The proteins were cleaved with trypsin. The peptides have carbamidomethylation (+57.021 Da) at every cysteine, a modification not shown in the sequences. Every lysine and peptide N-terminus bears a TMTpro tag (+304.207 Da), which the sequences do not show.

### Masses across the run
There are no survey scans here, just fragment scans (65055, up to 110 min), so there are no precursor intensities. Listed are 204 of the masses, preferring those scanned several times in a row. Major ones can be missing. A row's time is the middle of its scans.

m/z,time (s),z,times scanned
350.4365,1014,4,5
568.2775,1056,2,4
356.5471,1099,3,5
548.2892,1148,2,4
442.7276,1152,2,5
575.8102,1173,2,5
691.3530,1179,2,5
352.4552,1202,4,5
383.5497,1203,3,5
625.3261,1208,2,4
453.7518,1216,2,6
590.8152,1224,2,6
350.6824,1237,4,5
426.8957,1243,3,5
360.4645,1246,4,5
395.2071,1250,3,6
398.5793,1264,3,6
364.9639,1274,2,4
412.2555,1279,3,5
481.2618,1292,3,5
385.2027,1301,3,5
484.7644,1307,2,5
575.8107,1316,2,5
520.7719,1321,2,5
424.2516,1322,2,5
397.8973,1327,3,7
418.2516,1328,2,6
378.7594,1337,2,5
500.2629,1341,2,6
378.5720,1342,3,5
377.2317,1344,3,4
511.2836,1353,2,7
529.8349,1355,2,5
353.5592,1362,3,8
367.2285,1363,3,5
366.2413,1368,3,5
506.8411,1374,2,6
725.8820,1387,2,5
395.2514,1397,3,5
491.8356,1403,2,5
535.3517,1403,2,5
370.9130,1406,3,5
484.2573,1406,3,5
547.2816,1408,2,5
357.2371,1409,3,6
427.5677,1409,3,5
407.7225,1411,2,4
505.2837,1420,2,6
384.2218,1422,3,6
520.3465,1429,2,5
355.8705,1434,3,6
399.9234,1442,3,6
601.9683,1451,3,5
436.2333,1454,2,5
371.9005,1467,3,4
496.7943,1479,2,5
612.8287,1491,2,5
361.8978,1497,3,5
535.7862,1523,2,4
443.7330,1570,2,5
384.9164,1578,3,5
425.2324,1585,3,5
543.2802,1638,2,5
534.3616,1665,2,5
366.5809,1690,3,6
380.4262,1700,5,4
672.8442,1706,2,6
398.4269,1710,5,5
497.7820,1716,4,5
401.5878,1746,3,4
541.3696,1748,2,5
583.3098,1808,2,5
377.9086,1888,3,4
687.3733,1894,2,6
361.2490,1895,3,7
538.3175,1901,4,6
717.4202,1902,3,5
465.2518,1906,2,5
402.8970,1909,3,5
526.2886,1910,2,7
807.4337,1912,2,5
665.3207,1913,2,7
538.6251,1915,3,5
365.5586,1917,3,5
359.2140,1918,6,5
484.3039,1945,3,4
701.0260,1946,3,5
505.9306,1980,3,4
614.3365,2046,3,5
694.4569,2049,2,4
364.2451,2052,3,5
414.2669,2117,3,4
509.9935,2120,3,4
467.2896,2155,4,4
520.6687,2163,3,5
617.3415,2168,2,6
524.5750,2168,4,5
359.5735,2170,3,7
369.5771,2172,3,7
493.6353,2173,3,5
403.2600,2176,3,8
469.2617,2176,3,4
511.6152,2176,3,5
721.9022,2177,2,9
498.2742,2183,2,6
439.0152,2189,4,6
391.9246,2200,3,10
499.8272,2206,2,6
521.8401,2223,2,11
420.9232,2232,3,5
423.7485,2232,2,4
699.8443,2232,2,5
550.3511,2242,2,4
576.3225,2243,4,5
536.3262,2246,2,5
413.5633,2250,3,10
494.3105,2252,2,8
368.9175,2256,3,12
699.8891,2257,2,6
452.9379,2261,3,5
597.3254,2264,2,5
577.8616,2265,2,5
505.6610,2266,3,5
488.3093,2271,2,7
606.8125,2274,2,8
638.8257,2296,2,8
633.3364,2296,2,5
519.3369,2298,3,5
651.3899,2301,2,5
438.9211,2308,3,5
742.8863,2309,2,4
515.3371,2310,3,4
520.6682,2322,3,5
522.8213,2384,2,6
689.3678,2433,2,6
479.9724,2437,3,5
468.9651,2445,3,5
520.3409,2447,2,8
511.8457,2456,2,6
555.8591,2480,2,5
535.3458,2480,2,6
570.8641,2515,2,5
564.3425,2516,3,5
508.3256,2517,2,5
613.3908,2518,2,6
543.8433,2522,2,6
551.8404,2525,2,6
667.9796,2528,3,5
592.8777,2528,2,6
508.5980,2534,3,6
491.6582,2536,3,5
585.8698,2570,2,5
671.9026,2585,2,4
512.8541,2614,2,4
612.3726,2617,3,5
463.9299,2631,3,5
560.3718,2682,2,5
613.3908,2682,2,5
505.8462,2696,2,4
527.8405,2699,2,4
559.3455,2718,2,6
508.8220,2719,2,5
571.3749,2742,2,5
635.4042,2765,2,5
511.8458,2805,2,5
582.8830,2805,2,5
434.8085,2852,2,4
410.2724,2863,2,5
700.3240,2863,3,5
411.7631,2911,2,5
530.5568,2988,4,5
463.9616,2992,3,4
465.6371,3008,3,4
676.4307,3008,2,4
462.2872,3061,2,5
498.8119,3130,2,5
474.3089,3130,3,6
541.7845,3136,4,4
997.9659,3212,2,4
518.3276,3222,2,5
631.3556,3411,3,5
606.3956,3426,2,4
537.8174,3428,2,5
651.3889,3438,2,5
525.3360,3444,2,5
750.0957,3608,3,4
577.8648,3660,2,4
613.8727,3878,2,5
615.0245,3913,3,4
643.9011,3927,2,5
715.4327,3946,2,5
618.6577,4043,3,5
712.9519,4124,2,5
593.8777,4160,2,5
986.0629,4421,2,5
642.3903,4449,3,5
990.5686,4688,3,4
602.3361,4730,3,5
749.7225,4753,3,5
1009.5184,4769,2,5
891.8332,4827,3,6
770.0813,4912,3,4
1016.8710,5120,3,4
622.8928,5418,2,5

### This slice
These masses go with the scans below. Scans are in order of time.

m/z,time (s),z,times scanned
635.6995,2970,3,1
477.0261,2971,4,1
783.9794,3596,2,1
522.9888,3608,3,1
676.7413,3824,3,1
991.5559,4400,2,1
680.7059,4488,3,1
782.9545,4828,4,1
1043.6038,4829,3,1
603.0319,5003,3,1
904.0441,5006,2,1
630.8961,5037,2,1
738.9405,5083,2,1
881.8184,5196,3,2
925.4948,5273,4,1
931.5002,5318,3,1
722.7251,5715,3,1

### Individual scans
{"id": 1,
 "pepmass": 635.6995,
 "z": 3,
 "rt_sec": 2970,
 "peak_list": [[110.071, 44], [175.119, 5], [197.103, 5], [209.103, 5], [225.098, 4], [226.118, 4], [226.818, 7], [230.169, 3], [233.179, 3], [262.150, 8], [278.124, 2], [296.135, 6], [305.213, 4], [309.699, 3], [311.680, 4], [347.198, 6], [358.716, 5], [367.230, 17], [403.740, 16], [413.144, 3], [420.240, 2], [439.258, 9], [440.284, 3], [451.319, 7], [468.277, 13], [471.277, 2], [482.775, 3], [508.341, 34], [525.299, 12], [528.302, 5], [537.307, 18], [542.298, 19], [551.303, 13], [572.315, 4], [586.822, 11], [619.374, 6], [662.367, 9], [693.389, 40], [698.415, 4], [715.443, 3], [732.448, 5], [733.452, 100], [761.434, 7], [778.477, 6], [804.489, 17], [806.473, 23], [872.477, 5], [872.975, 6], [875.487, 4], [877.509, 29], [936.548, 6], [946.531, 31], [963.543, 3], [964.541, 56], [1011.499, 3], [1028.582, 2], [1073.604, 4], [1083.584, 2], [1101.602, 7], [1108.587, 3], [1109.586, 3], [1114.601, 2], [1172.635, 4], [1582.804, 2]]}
Fragment matches: y1 +K (451.319); y2 +G (508.341); y4 +PQ (733.452); y4++ (367.230); y5 +A (804.489); y6++ +H (471.277); y7 +S (1028.582); b1 +Y (468.277); b2 +G (525.299); b4 +PA (693.389); b5 +L (806.473); b6 +A (877.509); b7 +S (964.541); b8 +H (1101.602); b8++ (551.303); b9 +A (1172.635); b9++ (586.822); y3-NH3 (619.374); y4-H2O (715.443); y4-NH3++ (358.716); b7-H2O (946.531); b8-H2O (1083.584); b8-H2O++ (542.298); a1 (440.284); a5 (778.477); a7 (936.548); a8 (1073.604); internal SH-CO (197.103); internal HA (209.103); internal SH (225.098); internal PQ (226.118); internal ASH-H2O (278.124); internal ASH (296.135); imm H (110.071); whole tag (305.213)
Interpretation: YGPALASHAPQGK
Confidence: high
Alternative assignments: none in contention

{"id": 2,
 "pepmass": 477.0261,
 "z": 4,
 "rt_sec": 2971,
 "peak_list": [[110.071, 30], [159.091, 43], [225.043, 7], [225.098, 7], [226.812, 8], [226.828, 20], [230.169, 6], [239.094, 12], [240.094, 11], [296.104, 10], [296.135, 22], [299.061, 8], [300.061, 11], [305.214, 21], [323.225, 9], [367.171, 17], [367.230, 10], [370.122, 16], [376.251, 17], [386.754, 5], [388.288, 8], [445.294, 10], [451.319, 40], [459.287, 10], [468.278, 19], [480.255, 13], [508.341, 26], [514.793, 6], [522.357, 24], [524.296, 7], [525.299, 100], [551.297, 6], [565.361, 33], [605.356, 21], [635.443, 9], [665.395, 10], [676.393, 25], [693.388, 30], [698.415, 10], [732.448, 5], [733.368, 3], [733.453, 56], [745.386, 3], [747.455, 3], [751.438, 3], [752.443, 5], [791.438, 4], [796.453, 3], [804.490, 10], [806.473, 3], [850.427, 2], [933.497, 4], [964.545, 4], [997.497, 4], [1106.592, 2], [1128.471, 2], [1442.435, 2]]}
The same neutral mass as scan 1, at another charge and at about the same time. Recurring here: scan 1's b4, b5, b7, y1, y2, y4, y4++ and y5.
Fragment matches: y1 +K (451.319); y2 +G (508.341); y4 +PQ (733.453); y4++ (367.230); y5 +A (804.490); y7++ +SH (514.793); b1 +Y (468.278); b2 +G (525.299); b4 +PA (693.388); b5 +L (806.473); b7 +AS (964.545); a4 (665.395); internal SH (225.098); internal ASH (296.135); internal ASHA (367.171); imm H (110.071); whole tag (305.214)
Interpretation: YGPALASHAPQGK
Confidence: high
Alternative assignments: none in contention

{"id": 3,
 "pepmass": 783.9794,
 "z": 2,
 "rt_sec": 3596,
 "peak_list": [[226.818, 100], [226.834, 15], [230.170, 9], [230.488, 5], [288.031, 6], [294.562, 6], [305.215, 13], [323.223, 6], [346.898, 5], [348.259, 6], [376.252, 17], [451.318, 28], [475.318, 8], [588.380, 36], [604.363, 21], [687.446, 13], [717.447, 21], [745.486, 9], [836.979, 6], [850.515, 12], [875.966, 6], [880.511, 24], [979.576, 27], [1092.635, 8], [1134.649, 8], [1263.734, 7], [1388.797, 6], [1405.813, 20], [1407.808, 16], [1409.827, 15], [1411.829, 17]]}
Fragment matches: y1 +K (451.318); y2 +H (588.380); y3 +V (687.446); y4 +Y (850.515); y6 +EL (1092.635); b1 +A (376.252); b2 +V (475.318); b3 +E (604.363); b4 +L (717.447); b5 +Y (880.511); b6 +V (979.576); a1 (348.259); whole tag (305.215)
Interpretation: AVELYVHK
Confidence: high
Alternative assignments: none in contention

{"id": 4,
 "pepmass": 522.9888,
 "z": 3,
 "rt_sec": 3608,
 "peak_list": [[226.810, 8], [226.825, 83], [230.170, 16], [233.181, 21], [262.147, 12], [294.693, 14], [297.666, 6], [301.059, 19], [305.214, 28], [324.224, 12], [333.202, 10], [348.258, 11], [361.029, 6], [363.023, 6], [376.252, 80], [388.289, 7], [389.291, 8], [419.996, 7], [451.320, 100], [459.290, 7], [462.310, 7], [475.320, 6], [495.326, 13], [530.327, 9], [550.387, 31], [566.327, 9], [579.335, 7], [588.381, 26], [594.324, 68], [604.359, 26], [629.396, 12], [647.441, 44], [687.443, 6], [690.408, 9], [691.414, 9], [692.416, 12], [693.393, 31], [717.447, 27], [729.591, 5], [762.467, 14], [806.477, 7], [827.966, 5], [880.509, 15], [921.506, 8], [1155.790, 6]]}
The same neutral mass as scan 3, in a different charge state and at about the same time. Shared peaks include scan 3's b1, b2, b3, b4, b5, y1, y2 and y3.
Fragment matches: y1 +K (451.320); y2 +H (588.381); y2++ (294.693); y3 +V (687.443); b1 +A (376.252); b2 +V (475.320); b3 +E (604.359); b4 +L (717.447); b5 +Y (880.509); a1 (348.258); whole tag (305.214)
Interpretation: AVELYVHK
Confidence: high
Alternative assignments: none in contention

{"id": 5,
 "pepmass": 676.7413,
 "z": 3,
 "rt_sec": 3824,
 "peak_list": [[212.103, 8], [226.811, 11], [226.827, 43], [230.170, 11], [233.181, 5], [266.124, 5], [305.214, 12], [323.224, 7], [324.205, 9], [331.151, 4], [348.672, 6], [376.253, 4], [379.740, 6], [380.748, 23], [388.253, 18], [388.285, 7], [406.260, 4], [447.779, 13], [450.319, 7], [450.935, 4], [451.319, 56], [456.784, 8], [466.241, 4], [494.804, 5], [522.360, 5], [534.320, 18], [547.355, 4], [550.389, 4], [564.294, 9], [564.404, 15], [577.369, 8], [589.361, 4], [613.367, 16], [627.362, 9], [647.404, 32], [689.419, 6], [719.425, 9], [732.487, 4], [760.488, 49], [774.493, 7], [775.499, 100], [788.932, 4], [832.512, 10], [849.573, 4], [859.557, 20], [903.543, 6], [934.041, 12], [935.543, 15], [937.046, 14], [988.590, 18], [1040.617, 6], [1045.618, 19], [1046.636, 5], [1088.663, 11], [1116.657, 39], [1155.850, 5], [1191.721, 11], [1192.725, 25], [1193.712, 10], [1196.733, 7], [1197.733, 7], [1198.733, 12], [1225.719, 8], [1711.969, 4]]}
Fragment matches: y1 +K (451.319); y2 +L (564.404); y4 +PN (775.499); y4++ (388.253); y5++ +H (456.784); y7 +GA (1040.617); b1 +T (406.260); b2 +Q (534.320); b3 +L (647.404); b4 +L (760.488); b5 +V (859.557); b6 +E (988.590); b7 +G (1045.618); b8 +A (1116.657); b9++ +H (627.362); y4-NH3++ (379.740); a8 (1088.663); internal PN (212.103); internal GAH (266.124); whole tag (305.214)
Interpretation: TQLLVEGAHPNLK
Confidence: high
Alternative assignments: none in contention

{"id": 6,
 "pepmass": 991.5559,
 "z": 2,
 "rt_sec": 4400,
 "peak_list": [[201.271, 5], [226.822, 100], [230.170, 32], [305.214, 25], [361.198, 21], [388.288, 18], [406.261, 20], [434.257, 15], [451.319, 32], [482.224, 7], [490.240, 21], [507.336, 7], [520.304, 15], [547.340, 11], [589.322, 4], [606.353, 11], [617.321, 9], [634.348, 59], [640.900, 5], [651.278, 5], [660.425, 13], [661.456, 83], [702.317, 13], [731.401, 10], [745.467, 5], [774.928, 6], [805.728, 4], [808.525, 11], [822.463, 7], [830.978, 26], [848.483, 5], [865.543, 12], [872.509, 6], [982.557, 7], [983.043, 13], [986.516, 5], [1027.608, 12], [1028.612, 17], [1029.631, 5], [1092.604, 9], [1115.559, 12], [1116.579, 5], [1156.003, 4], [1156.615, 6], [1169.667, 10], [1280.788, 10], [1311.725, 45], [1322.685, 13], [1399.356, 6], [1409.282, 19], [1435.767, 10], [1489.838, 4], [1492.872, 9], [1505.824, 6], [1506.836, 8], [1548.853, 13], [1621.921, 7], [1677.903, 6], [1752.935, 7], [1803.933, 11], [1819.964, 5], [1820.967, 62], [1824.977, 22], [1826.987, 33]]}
Fragment matches: y2 +WR (361.198); y3 +E (490.240); y5 +PD (702.317); y8 +GMK (1322.685); y9 +L (1435.767); y10 +L (1548.853); y10++ (774.928); b1 +E (434.257); b2 +L (547.340); b3 +L (660.425); b5 +GM (848.483); b6 +K (1280.788); b6++ (640.900); b8 +PD (1492.872); b9 +E (1621.921); a1 (406.261); precursor-H2O++ (982.557); precursor-NH3++ (983.043); whole tag (305.214)
Interpretation: ELLGMKPDEWR
Confidence: high
Alternative assignments: none in contention

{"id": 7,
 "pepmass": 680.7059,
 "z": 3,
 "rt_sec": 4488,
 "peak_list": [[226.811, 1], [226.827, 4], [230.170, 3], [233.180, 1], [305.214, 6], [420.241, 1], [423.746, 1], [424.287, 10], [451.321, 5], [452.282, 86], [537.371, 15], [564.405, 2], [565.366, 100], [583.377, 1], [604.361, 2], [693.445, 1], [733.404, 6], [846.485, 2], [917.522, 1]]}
Fragment matches: y1 +K (451.321); y2 +I (564.405); y3 +E (693.445); b1 +D (420.241); b3 +IA (604.361); b4 +E (733.404); b5 +L (846.485); b6 +A (917.522); whole tag (305.214)
Interpretation: DIAELADDEAEIK
Confidence: fairly high
Alternative assignments: none in contention

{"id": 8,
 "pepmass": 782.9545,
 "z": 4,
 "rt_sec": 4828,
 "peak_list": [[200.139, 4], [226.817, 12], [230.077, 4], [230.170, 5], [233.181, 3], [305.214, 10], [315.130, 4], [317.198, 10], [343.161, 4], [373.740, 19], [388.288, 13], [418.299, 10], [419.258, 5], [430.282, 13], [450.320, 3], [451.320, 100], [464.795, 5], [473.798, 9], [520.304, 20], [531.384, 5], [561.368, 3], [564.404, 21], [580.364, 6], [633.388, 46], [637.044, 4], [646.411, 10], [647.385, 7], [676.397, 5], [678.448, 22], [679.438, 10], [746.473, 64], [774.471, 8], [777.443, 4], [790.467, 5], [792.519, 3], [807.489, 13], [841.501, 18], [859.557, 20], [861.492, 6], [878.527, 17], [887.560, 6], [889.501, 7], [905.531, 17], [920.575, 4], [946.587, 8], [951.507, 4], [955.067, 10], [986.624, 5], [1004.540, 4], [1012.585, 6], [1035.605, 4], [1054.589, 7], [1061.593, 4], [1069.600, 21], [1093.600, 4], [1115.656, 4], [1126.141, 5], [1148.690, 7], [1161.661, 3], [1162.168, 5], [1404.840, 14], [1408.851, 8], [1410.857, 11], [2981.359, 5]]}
Fragment matches: y1 +K (451.320); y2 +I (564.404); y3 +N (678.448); y4 +E (807.489); y5 +A (878.527); b1 +N (419.258); b2 +T (520.304); b3 +L (633.388); b4 +L (746.473); b5 +L (859.557); b6 +S (946.587); b10++ (841.501); b11++ +Q (905.531); b12++ +V (955.067); b14++ +ND (1069.600); b15++ +I (1126.141); b16++ +A (1161.661); y4-NH3 (790.467); y5-NH3 (861.492); internal ND (230.077); internal AEN (315.130); internal NDI (343.161); internal KQ (561.368); internal DKQ (676.397); internal TDKQ (777.443); whole tag (305.214); b16++ 13C (1162.168)
Interpretation: NTLLLSSTDKQVNDIAENIK
Confidence: high
Alternative assignments: none in contention
Probably mixed in: IIDQLVEK (2+), giving b2 (531.384); y2 (580.364); b3 (646.411); b4 (774.471); y4 (792.519); y5 (920.575); b6 (986.624); y6 (1035.605); b7 (1115.656); y7 (1148.690)

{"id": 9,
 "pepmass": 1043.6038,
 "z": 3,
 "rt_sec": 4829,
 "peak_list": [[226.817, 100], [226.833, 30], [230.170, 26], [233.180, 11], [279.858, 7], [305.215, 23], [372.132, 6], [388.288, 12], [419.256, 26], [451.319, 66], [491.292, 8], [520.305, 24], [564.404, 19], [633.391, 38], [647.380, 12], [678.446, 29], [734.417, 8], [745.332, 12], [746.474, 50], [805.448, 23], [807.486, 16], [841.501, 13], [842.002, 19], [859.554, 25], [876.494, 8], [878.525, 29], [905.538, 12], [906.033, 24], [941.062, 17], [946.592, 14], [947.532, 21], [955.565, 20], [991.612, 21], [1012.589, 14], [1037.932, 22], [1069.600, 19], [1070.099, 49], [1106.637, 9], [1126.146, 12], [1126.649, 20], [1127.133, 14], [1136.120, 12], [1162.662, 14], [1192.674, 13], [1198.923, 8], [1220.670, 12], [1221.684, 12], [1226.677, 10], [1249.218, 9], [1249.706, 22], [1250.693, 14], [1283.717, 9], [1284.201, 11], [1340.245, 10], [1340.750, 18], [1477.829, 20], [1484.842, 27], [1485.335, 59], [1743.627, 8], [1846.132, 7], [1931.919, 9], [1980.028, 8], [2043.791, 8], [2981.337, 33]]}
The same neutral mass as scan 8, at another charge and at about the same time. Recurring here: that scan's b11++, b14++, b15++, y1, y2, y3, y4 and y5.
Fragment matches: y1 +K (451.319); y2 +I (564.404); y3 +N (678.446); y4 +E (807.486); y5 +A (878.525); y6 +I (991.612); y7 +D (1106.637); y8 +N (1220.670); b1 +N (419.256); b2 +T (520.305); b3 +L (633.391); b4 +L (746.474); b5 +L (859.554); b6 +S (946.592); b9 +STD (1249.706); b10++ +K (841.501); b11++ +Q (905.538); b14++ +VND (1069.600); b15++ +I (1126.146); precursor-NH3+++ (1037.932); whole tag (305.215); b10++ 13C (842.002); b11++ 13C (906.033); b15++ 13C (1126.649); y8 13C (1221.684)
Interpretation: NTLLLSSTDKQVNDIAENIK
Confidence: high
Alternative assignments: none in contention

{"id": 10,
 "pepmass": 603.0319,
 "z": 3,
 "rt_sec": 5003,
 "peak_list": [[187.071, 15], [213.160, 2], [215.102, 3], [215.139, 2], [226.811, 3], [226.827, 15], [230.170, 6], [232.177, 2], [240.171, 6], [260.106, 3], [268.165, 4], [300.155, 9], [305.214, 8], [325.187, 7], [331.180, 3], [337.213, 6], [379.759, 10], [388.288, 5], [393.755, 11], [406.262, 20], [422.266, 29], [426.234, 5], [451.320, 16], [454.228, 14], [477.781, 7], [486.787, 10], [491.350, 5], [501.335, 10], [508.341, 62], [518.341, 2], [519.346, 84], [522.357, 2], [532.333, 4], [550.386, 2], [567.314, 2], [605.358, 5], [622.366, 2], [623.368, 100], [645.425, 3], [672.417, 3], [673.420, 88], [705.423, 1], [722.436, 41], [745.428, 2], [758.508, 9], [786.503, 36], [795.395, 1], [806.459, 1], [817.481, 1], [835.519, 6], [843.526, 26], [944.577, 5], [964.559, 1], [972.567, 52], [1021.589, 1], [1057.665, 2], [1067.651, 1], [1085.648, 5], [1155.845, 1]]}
Fragment matches: y1 +K (451.320); y2 +G (508.341); y3 +D (623.368); y4 +V (722.436); y5 +L (835.519); y6 +E (964.559); y7 +G (1021.589); b1 +T (406.262); b2 +L (519.346); b4 +PG (673.420); b5 +I (786.503); b6 +G (843.526); b7 +E (972.567); b8 +L (1085.648); y3-H2O (605.358); b2-H2O (501.335); b8-H2O (1067.651); a2 (491.350); a4 (645.425); a5 (758.508); a7 (944.577); internal GE (187.071); internal LV (213.160); internal VD (215.102); internal LPG (268.165); internal IGE (300.155); internal PGIG (325.187); internal PGIGE (454.228); internal PGIGEL (567.314); whole tag (305.214)
Interpretation: TLPGIGELVDGK
Confidence: high
Alternative assignments: none in contention

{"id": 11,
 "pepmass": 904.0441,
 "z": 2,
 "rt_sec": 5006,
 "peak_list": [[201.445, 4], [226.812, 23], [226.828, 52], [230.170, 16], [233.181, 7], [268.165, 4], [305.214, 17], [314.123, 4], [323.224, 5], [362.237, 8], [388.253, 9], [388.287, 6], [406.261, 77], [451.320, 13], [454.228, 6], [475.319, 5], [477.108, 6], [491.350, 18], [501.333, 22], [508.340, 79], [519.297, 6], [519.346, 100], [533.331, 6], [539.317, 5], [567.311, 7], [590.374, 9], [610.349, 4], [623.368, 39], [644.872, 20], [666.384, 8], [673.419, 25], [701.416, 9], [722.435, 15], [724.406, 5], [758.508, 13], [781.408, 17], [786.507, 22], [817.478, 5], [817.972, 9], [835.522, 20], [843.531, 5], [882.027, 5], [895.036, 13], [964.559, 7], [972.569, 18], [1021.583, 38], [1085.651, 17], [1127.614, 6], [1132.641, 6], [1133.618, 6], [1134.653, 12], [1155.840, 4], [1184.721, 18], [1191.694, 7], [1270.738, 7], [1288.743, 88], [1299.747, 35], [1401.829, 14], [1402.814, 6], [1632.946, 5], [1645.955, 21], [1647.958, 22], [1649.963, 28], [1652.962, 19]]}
Same neutral mass as scan 10, in a different charge state and at about the same time. Shared peaks include scan 10's b8, y1, y2, y3, y4, y5, y6 and y7.
Fragment matches: y1 +K (451.320); y2 +G (508.340); y3 +D (623.368); y4 +V (722.435); y5 +L (835.522); y6 +E (964.559); y7 +G (1021.583); y9 +GI (1191.694); y10 +P (1288.743); y10++ (644.872); y11 +L (1401.829); y11++ (701.416); b1 +T (406.261); b2 +L (519.346); b4 +PG (673.419); b5 +I (786.507); b6 +G (843.531); b7 +E (972.569); b8 +L (1085.651); b9 +V (1184.721); b10 +D (1299.747); y10-H2O (1270.738); b2-H2O (501.333); a2 (491.350); a5 (758.508); precursor-H2O++ (895.036); internal LPG (268.165); internal PGIGE (454.228); internal PGIGEL (567.311); whole tag (305.214)
Interpretation: TLPGIGELVDGK
Confidence: high
Alternative assignments: none in contention

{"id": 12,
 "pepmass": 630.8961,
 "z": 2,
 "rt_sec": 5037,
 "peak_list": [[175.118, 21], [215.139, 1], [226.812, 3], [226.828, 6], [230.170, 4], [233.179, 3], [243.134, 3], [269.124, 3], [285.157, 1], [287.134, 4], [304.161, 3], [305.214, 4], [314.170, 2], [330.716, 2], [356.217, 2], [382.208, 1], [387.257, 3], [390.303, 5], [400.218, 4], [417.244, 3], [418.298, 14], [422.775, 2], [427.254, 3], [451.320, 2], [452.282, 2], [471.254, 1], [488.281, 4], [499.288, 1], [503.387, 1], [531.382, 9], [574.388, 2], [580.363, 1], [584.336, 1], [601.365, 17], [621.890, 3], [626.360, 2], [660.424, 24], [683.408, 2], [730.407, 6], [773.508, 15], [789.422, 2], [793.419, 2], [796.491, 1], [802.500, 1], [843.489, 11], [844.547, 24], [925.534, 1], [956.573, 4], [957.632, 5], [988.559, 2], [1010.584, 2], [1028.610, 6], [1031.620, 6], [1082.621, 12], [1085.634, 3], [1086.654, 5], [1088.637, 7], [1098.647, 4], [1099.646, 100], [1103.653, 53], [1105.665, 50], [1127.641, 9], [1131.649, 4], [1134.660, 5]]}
Fragment matches: y1 +R (175.118); y2 +E (304.161); y3 +L (417.244); y4 +A (488.281); y5 +L (601.365); y6 +E (730.407); y7 +I (843.489); b1 +L (418.298); b2 +I (531.382); b3 +E (660.424); b4 +L (773.508); b5 +A (844.547); b6 +L (957.632); y2-NH3 (287.134); y3-NH3 (400.218); y4-NH3 (471.254); y5-NH3 (584.336); a1 (390.303); a2 (503.387); precursor-H2O++ (621.890); internal ELA (314.170); internal IEL (356.217); internal IELA (427.254); whole tag (305.214)
Interpretation: LIELALER
Confidence: high
Alternative assignments: none in contention
Probably mixed in: VGLLDADIYGPSIPR (3+), giving b3 (574.388); y6 (626.360); y7 (789.422); b5 (802.500); b7 (988.559)

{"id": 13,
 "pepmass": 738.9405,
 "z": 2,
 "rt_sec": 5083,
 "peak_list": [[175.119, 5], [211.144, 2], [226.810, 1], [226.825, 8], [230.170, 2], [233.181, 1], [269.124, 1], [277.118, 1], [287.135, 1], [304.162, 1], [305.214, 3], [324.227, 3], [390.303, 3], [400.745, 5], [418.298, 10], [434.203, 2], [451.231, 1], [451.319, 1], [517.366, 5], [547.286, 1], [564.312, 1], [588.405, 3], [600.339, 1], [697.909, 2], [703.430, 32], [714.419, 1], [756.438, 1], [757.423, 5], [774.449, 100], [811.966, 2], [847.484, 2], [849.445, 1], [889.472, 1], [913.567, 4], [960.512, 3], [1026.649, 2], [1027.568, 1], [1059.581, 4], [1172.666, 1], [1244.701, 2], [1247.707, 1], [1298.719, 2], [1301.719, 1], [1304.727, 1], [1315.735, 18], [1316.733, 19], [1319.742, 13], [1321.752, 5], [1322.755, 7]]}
Fragment matches: y1 +R (175.119); y2 +E (304.162); y3 +F (451.231); y4 +L (564.312); y6 +PL (774.449); y7 +D (889.472); y8 +A (960.512); y9 +V (1059.581); b1 +L (418.298); b2 +V (517.366); b3 +A (588.405); b4 +D (703.430); b6 +PL (913.567); b7 +L (1026.649); y2-NH3 (287.135); y3-NH3 (434.203); y4-NH3 (547.286); y6-H2O (756.438); y6-NH3 (757.423); a1 (390.303); internal PL (211.144); internal FE (277.118); internal PLL (324.227); internal PLLFE (600.339); whole tag (305.214)
Interpretation: LVADPLLFER
Confidence: high
Alternative assignments: none in contention

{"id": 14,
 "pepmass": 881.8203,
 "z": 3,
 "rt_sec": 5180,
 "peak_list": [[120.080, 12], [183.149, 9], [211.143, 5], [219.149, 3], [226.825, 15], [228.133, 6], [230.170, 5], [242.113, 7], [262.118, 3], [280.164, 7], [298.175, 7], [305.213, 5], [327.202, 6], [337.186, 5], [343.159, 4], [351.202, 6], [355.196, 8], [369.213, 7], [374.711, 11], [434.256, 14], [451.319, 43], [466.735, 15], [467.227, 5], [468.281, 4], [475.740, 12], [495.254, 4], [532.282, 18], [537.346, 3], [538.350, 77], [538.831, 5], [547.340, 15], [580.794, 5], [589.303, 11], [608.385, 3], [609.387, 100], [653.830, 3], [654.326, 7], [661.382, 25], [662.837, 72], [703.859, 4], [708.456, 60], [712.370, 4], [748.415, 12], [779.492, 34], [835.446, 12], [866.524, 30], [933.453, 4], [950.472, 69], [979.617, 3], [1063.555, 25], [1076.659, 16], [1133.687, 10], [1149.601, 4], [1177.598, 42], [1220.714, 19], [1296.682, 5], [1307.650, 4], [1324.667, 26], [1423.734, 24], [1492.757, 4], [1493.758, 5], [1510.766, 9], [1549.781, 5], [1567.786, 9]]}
Fragment matches: y1 +K (451.319); y2 +S (538.350); y3 +A (609.387); y4 +V (708.456); y5 +A (779.492); y6 +S (866.524); y8 +PL (1076.659); y8++ (538.831); y9 +G (1133.687); y10 +S (1220.714); b1 +E (434.256); b2 +L (547.340); b3 +N (661.382); b4 +S (748.415); b5 +S (835.446); b6 +D (950.472); b7 +L (1063.555); b8 +N (1177.598); b9 +F (1324.667); b10 +V (1423.734); b11 +S (1510.766); b12 +G (1567.786); b6-NH3 (933.453); b9-NH3 (1307.650); b11-H2O (1492.757); b12-H2O (1549.781); a8 (1149.601); internal PL-CO (183.149); internal PL (211.143); internal LN (228.133); internal SGP (242.113); internal NF (262.118); internal PLS-H2O (280.164); internal PLS (298.175); internal DLN (343.159); internal SGPL (355.196); internal PLSA (369.213); internal PLSAV (468.281); imm F (120.080); whole tag (305.213); b11-H2O 13C (1493.758)
Interpretation: ELNSSDLNFVSGPLSAVASK
Confidence: high
Alternative assignments: none in contention

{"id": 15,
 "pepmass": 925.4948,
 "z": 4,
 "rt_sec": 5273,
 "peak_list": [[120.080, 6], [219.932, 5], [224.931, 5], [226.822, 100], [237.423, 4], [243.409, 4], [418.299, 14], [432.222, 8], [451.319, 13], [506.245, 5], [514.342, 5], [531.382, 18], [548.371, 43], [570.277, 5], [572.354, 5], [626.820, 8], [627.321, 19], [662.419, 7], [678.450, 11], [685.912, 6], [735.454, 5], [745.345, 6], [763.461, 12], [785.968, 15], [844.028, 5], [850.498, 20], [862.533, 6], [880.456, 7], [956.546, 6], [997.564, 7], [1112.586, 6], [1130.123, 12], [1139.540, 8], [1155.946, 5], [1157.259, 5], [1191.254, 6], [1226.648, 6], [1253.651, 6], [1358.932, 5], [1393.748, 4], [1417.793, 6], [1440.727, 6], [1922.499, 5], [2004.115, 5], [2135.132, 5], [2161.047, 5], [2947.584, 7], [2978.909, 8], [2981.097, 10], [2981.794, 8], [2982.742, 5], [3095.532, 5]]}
Fragment matches: y1 +K (451.319); y4++ +SGK (514.342); y7++ +LDD (685.912); y8++ +V (735.454); y9++ +T (785.968); y12++ +NNL (956.546); y15++ +PSY (1130.123); b1 +I (418.299); b2 +L (531.382); b3 +F (678.450); b5 +GD (850.498); b6 +F (997.564); b7 +N(deam) (1112.586); b8 +N (1226.648); b10 +VD (1440.727); imm F (120.080)
Interpretation: ILFGDFN(deam)NVDPSYNNLTVLDDSGKK
Confidence: fairly high
Alternative assignments: ILFGDFNN(deam)VDPSYNNLTVLDDSGKK (very low)
The doubt is over which residue is modified.

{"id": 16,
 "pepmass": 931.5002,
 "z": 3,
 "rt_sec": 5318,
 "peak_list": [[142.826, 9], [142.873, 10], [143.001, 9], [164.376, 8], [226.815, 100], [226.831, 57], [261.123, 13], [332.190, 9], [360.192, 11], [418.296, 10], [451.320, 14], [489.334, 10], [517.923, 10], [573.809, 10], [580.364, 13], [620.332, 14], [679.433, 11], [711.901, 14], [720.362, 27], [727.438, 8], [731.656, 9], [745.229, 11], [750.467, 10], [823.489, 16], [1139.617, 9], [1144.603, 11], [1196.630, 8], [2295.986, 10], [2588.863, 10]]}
Fragment matches: y1 +K (451.320); y2 +E (580.364); y3 +V (679.433); y4 +A (750.467); b1 +I (418.296); b4 +EYL (823.489); b8 (1196.630)
Interpretation: IEYLGGCVNEMPYVLAVEK
Confidence: fairly high
Alternative assignments: none in contention

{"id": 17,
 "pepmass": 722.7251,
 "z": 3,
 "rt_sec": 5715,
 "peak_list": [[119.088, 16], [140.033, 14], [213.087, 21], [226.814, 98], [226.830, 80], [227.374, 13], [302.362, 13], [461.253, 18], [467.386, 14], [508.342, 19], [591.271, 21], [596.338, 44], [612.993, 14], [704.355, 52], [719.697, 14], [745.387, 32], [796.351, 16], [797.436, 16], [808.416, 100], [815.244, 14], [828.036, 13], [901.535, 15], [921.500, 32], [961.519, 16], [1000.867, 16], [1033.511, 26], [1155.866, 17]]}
Fragment matches: y5 (591.271); y6 +L (704.355); y9 +DTL (1033.511); b3 +SGF (596.338); b5 +PD (808.416); b6 +L (921.500)
Interpretation: SGFPDLLVDTLLATEDR
Confidence: fairly high
Alternative assignments: none in contention

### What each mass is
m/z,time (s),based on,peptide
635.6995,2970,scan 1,YGPALASHAPQGK
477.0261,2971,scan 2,YGPALASHAPQGK
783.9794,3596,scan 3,AVELYVHK
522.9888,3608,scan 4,AVELYVHK
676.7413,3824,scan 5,TQLLVEGAHPNLK
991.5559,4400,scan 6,ELLGMKPDEWR
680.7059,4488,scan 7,DIAELADDEAEIK
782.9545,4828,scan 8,NTLLLSSTDKQVNDIAENIK
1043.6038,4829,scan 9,NTLLLSSTDKQVNDIAENIK
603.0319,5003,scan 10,TLPGIGELVDGK
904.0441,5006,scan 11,TLPGIGELVDGK
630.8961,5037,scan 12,LIELALER
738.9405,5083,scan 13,LVADPLLFER
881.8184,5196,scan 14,ELNSSDLNFVSGPLSAVASK
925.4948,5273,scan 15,ILFGDFN(deam)NVDPSYNNLTVLDDSGKK (site uncertain)
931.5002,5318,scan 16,IEYLGGCVNEMPYVLAVEK
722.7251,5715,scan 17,SGFPDLLVDTLLATEDR